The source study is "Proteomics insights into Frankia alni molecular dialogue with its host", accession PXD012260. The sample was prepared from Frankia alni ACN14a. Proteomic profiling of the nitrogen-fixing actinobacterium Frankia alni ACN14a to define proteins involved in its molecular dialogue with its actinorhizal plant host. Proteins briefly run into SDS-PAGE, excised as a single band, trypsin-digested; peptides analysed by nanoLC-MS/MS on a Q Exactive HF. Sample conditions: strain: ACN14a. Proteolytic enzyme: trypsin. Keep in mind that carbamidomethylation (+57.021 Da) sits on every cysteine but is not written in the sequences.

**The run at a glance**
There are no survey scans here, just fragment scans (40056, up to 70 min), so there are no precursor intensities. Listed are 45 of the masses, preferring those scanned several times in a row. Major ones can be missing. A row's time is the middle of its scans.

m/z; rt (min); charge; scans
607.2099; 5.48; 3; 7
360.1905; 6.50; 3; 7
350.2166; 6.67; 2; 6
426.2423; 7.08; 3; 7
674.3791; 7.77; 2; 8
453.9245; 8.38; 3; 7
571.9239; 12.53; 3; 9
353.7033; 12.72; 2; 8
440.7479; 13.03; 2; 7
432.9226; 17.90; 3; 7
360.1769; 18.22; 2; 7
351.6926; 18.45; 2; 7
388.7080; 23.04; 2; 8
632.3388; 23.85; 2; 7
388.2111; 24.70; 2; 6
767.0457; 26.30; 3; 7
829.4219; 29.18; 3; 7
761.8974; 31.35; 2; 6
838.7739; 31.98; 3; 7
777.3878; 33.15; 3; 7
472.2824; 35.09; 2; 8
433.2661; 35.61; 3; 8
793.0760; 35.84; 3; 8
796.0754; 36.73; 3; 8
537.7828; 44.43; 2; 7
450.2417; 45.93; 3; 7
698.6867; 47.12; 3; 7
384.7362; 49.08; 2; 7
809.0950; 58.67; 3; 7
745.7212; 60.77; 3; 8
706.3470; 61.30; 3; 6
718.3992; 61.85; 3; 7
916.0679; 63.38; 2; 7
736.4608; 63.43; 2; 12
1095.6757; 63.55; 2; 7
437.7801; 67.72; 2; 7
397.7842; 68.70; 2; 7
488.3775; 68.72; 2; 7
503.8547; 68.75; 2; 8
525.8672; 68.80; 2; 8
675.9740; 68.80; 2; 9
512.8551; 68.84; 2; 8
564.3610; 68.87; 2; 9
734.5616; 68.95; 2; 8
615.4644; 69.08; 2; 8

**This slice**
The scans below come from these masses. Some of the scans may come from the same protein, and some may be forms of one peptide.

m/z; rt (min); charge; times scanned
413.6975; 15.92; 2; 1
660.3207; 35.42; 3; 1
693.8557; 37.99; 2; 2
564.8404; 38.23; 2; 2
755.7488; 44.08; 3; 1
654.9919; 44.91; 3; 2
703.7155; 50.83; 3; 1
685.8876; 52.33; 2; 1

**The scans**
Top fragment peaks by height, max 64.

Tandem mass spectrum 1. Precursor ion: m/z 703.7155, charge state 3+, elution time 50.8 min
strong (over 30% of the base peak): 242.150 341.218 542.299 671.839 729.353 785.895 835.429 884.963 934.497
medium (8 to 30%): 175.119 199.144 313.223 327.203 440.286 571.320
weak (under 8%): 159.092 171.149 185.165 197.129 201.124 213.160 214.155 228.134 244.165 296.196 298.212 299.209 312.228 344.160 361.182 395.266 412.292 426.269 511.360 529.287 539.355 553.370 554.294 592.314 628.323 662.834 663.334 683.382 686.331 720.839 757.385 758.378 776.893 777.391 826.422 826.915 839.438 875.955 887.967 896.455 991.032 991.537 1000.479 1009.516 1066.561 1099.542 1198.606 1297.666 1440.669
Best hit: GAIVVVLDSGDGLRGEPLGER
Assignment confidence: high
Protein: Oxidoreductase (FRAAL5341, Q0REX8)
Peak identities:
- y1, 175.119
- y3, 361.182
- y5, 571.320
- y7, 757.385
- y10++, 542.299
- y12++, 628.323
- y13++, 671.839
- y14++, 729.353
- y15++, 785.895
- y16++, 835.429
- y17++, 884.963
- y18++, 934.497
- y19++, 991.032
- b3, 242.150
- b4, 341.218
- b5, 440.286
- b6, 539.355
- y3-NH3, 344.160
- y5-NH3, 554.294
- y8-NH3, 896.455
- y10-NH3, 1066.561
- y13-H2O++, 662.834
- y14-NH3, 1440.669
- y14-NH3++, 720.839
- y15-H2O++, 776.893
- y16-H2O++, 826.422
- y16-NH3++, 826.915
- y17-H2O++, 875.955
- a3, 214.155
- a4, 313.223
- a5, 412.292
- a6, 511.360
- VV-CO internal, 171.149
- IV-CO internal, 185.165
- VV internal, 199.144
- IV internal, 213.160
- VVV internal, 298.212
- IVV internal, 312.228
- y13-H2O++ M+1, 663.334
- y19++ M+1, 991.537

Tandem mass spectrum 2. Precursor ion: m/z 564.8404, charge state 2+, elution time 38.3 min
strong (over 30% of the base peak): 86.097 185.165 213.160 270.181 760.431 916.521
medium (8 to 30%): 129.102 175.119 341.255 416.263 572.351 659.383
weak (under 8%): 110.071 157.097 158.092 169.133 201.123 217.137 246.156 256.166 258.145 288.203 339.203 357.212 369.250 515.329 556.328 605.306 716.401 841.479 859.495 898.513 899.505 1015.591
Best hit: IVGVTSGVGLAR
Assignment confidence: high
Protein: Oxidoreductase (FRAAL5341, Q0REX8)
Peak identities:
- y1, 175.119
- y2, 246.156
- y4, 416.263
- y5, 515.329
- y6, 572.351
- y7, 659.383
- y8, 760.431
- y9, 859.495
- y10, 916.521
- y11, 1015.591
- b2, 213.160
- b3, 270.181
- b4, 369.250
- y1-NH3, 158.092
- y10-H2O, 898.513
- a2, 185.165
- a4, 341.255
- precursor-NH3++, 556.328
- VG-CO internal, 129.102
- VG internal, 157.097
- VT internal, 201.123
- VGV internal, 256.166
- GVT internal, 258.145
- VGVT internal, 357.212
- Imm-L/I, 86.097

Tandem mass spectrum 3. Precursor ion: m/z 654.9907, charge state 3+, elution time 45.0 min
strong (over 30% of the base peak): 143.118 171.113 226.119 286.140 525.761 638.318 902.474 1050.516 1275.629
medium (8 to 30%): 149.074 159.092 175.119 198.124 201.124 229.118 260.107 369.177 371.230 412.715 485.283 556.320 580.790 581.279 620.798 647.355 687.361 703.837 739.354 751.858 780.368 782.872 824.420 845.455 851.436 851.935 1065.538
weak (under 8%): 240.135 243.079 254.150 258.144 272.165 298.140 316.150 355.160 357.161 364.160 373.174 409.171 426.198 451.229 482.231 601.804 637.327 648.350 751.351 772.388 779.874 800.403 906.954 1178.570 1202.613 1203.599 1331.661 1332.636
Best hit: GLDLSAMPQPEHMAPAAAR
Assignment confidence: high
Protein: Oxidoreductase (FRAAL5341, Q0REX8)
Peak identities:
- y1, 175.119
- y5, 485.283
- y6, 556.320
- y7, 687.361
- y8, 824.420
- y8++, 412.715
- y10, 1050.516
- y10++, 525.761
- y11, 1178.570
- y12, 1275.629
- y12++, 638.318
- y13++, 703.837
- y14++, 739.354
- y15++, 782.872
- b2, 171.113
- b3, 286.140
- y11-H2O++, 580.790
- y11-NH3++, 581.279
- a2, 143.118
- a3, 258.144
- PQ-CO internal, 198.124
- LS internal, 201.124
- PQ internal, 226.119
- LD internal, 229.118
- APA internal, 240.135
- DLS-H2O internal, 298.140
- DLS internal, 316.150
- QPE internal, 355.160
- MPQ internal, 357.161
- PEH internal, 364.160

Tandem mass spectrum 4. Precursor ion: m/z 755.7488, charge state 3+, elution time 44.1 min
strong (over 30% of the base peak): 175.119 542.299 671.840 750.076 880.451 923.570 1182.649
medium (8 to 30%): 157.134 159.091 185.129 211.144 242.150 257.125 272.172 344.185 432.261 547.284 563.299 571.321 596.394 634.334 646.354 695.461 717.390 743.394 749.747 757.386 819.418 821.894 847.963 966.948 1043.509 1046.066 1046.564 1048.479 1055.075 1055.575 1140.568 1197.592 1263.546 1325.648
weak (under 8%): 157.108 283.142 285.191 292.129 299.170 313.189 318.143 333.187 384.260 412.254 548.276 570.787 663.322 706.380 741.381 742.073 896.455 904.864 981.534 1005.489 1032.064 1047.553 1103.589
Against scan 1, the neutral mass is about 156.10 Da heavier. Recurring here: that scan's y1, y5, y7, y10++ and y13++. Shifted by that mass: that scan's b5 to 596.394 (b6 here), b6 to 695.461 (b7 here).
Best hit: RGAIVVVLDSGDGLRGEPLGER
Assignment confidence: fairly high
Protein: Oxidoreductase (FRAAL5341, Q0REX8)
Peak identities:
- y1, 175.119
- y5, 571.321
- y7, 757.386
- y10++, 542.299
- y13++, 671.840
- y21++, 1055.075
- b6, 596.394
- b7, 695.461
- b9, 923.570
- b12, 1182.649
- b17++, 847.963
- b21++, 1046.066
- y1-H2O, 157.108
- y8-NH3, 896.455
- y13-NH3, 1325.648
- y13-NH3++, 663.322
- y21-NH3++, 1046.564
- precursor-H2O+++, 749.747
- precursor-NH3+++, 750.076
- PL internal, 211.144
- y21++ M+1, 1055.575
Further peaks fit a co-eluting peptide: AIGAGPYYAVDVSAR (2+), giving b2 185.129, b3 242.150, b4 313.189, y3 333.187, y4 432.261, y5 547.284, y6 646.354, y7 717.390, y8 880.451, y10 1140.568, y11 1197.592

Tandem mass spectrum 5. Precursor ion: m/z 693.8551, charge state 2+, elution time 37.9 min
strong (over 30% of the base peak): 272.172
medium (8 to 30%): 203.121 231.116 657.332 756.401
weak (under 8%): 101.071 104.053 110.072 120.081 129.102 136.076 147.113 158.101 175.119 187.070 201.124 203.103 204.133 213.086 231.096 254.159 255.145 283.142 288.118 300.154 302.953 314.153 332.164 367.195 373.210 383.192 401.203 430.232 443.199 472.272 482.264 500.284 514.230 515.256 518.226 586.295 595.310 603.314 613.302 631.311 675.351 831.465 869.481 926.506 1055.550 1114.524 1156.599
Best hit: MVTEGLVAAGADPR
Assignment confidence: high
Protein: Oxidoreductase (FRAAL5341, Q0REX8)
Peak identities:
- y1, 175.119
- y2, 272.172
- y5, 515.256
- y6, 586.295
- y7, 657.332
- y8, 756.401
- y9, 869.481
- y10, 926.506
- y11, 1055.550
- y12, 1156.599
- b2, 231.116
- b3, 332.164
- b5, 518.226
- b6, 631.311
- y2-NH3, 255.145
- b3-H2O, 314.153
- b4-H2O, 443.199
- b6-H2O, 613.302
- a2, 203.121
- a6, 603.314
- EG internal, 187.070
- VT internal, 201.124
- TE-CO internal, 203.103
- DP internal, 213.086
- TE internal, 231.096
- TEG internal, 288.118
- EGL internal, 300.154
- TEGL internal, 401.203
- Imm-M, 104.053

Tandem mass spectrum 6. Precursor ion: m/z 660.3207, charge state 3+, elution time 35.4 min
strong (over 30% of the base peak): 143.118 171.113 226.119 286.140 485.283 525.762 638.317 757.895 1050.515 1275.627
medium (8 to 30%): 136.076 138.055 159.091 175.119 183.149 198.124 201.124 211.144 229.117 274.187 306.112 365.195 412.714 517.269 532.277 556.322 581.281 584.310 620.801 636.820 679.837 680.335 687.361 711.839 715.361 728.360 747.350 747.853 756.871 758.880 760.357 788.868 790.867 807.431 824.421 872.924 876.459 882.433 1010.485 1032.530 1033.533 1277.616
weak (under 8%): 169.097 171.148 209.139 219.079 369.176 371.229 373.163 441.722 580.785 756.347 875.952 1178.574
Against scan 3, this peptide measures about 15.99 Da heavier. The peaks in common include scan 3's y7, y8, y8++, y10, y10++, y11, y12 and y12++. Moved by the same mass, divided by the ion's charge: that scan's y13++ to 711.839, y14++ to 747.350, y15++ to 790.867.
Best hit: GLDLSAM(+15.99)PQPEHMAPAAAR
Assignment confidence: high
Protein: Oxidoreductase (FRAAL5341, Q0REX8)
Peak identities:
- y1, 175.119
- y5, 485.283
- y6, 556.322
- y7, 687.361
- y8, 824.421
- y8++, 412.714
- y10, 1050.515
- y10++, 525.762
- y11, 1178.574
- y12, 1275.627
- y12++, 638.317
- y13++, 711.839
- y14++, 747.350
- y15++, 790.867
- b2, 171.113
- b3, 286.140
- y11-H2O++, 580.785
- y11-NH3++, 581.281
- y13-CH4SO++, 679.837
- a2, 143.118
- AP internal, 169.097
- PQ-CO internal, 198.124
- LS internal, 201.124
- AM(+15.99) internal, 219.079
- PQ internal, 226.119
- LD internal, 229.117
- SAM(+15.99) internal, 306.112
- y13-CH4SO++ M+1, 680.335
- y14++ M+1, 747.853

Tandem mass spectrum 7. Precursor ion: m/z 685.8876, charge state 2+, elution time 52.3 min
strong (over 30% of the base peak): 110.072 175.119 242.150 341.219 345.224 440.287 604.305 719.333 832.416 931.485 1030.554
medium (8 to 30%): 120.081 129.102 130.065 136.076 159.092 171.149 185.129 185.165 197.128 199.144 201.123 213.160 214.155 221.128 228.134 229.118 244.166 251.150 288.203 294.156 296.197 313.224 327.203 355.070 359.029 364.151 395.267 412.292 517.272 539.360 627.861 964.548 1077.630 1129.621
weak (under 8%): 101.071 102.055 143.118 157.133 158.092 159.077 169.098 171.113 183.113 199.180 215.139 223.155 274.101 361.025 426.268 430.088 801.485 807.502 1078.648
Against scan 1, the neutral mass is about 738.36 Da lighter. Shared peaks include that scan's b3, b4, b5, b6 and y1.
Best hit: GAIVVVLDSGDGLR
Assignment confidence: high
Protein: Oxidoreductase (FRAAL5341, Q0REX8)
Peak identities:
- y1, 175.119
- y2, 288.203
- y3, 345.224
- y5, 517.272
- y6, 604.305
- y7, 719.333
- y8, 832.416
- y9, 931.485
- y10, 1030.554
- y11, 1129.621
- b3, 242.150
- b4, 341.219
- b5, 440.287
- b6, 539.360
- y1-NH3, 158.092
- a2, 101.071
- a3, 214.155
- a4, 313.224
- a5, 412.292
- GL-CO internal, 143.118
- AI-CO internal, 157.133
- GL internal, 171.113
- VV-CO internal, 171.149
- AI internal, 185.129
- IV-CO internal, 185.165
- VV internal, 199.144
- LD-CO internal, 201.123
- IV internal, 213.160
- LD internal, 229.118

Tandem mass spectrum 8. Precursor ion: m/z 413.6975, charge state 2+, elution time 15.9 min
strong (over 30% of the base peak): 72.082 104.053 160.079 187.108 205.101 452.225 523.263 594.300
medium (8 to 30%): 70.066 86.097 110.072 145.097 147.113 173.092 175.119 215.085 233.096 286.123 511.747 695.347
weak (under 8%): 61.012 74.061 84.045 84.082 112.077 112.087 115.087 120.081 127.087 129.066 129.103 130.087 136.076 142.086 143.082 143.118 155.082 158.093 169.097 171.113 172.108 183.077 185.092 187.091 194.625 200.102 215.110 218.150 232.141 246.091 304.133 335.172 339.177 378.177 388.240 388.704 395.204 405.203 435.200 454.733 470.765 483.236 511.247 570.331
Best hit: MTAAGYGR
Assignment confidence: high
Protein: Oxidoreductase (FRAAL5341, Q0REX8)
Peak identities:
- y1, 175.119
- y2, 232.141
- y3, 395.204
- y4, 452.225
- y5, 523.263
- y6, 594.300
- y7, 695.347
- b2, 233.096
- b3, 304.133
- y1-NH3, 158.093
- y3-NH3, 378.177
- y4-NH3, 435.200
- b2-H2O, 215.085
- b3-H2O, 286.123
- a2, 205.101
- AA-CO internal, 115.087
- AG internal, 129.066
- AA internal, 143.082
- TA-CO internal, 145.097
- TA-H2O internal, 155.082
- TA internal, 173.092
- AAG internal, 200.102
- Imm-T, 74.061
- Imm-M, 104.053
- Imm-R-NH3, 112.087
- Imm-Y, 136.076

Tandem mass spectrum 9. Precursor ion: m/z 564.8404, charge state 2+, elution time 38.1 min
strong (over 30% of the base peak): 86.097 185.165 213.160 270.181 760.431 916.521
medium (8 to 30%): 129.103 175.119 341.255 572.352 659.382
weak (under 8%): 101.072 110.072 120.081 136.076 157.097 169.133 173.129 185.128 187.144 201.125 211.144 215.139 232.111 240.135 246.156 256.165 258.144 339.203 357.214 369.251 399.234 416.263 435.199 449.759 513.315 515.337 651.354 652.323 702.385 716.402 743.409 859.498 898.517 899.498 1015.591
Same precursor as scan 2 and at about the same time. The peaks in common include scan 2's y2, y4, y6, y7, y8, y9, y10 and y11.
Best hit: IVGVTSGVGLAR
Assignment confidence: high
Protein: Oxidoreductase (FRAAL5341, Q0REX8)
Peak identities:
- y1, 175.119
- y2, 246.156
- y4, 416.263
- y6, 572.352
- y7, 659.382
- y8, 760.431
- y9, 859.498
- y10, 916.521
- y11, 1015.591
- b2, 213.160
- b3, 270.181
- b4, 369.251
- y4-NH3, 399.234
- y8-NH3, 743.409
- y10-H2O, 898.517
- y10-NH3, 899.498
- y10-H2O++, 449.759
- a2, 185.165
- a4, 341.255
- VG-CO internal, 129.103
- VG internal, 157.097
- VT-CO internal, 173.129
- LA internal, 185.128
- VT internal, 201.125
- GVT-H2O internal, 240.135
- VGV internal, 256.165
- GVT internal, 258.144
- VGVT internal, 357.214
- Imm-L/I, 86.097

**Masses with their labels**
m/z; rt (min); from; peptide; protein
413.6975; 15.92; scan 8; MTAAGYGR; Oxidoreductase (Q0REX8)
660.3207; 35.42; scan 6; GLDLSAM(+15.99)PQPEHMAPAAAR; Oxidoreductase (Q0REX8)
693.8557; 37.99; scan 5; MVTEGLVAAGADPR; Oxidoreductase (Q0REX8)
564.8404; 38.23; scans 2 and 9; IVGVTSGVGLAR; Oxidoreductase (Q0REX8)
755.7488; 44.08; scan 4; RGAIVVVLDSGDGLRGEPLGER; Oxidoreductase (Q0REX8)
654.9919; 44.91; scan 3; GLDLSAMPQPEHMAPAAAR; Oxidoreductase (Q0REX8)
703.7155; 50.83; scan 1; GAIVVVLDSGDGLRGEPLGER; Oxidoreductase (Q0REX8)
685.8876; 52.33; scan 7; GAIVVVLDSGDGLR; Oxidoreductase (Q0REX8)

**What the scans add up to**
- Scans 1, 2, 3, 4, 5, 6, 7, 8 and 9: 7 peptides of Oxidoreductase (FRAAL5341, Q0REX8). These scans cover residues 40-61, 153-172 and 215-247 of its 578 residues.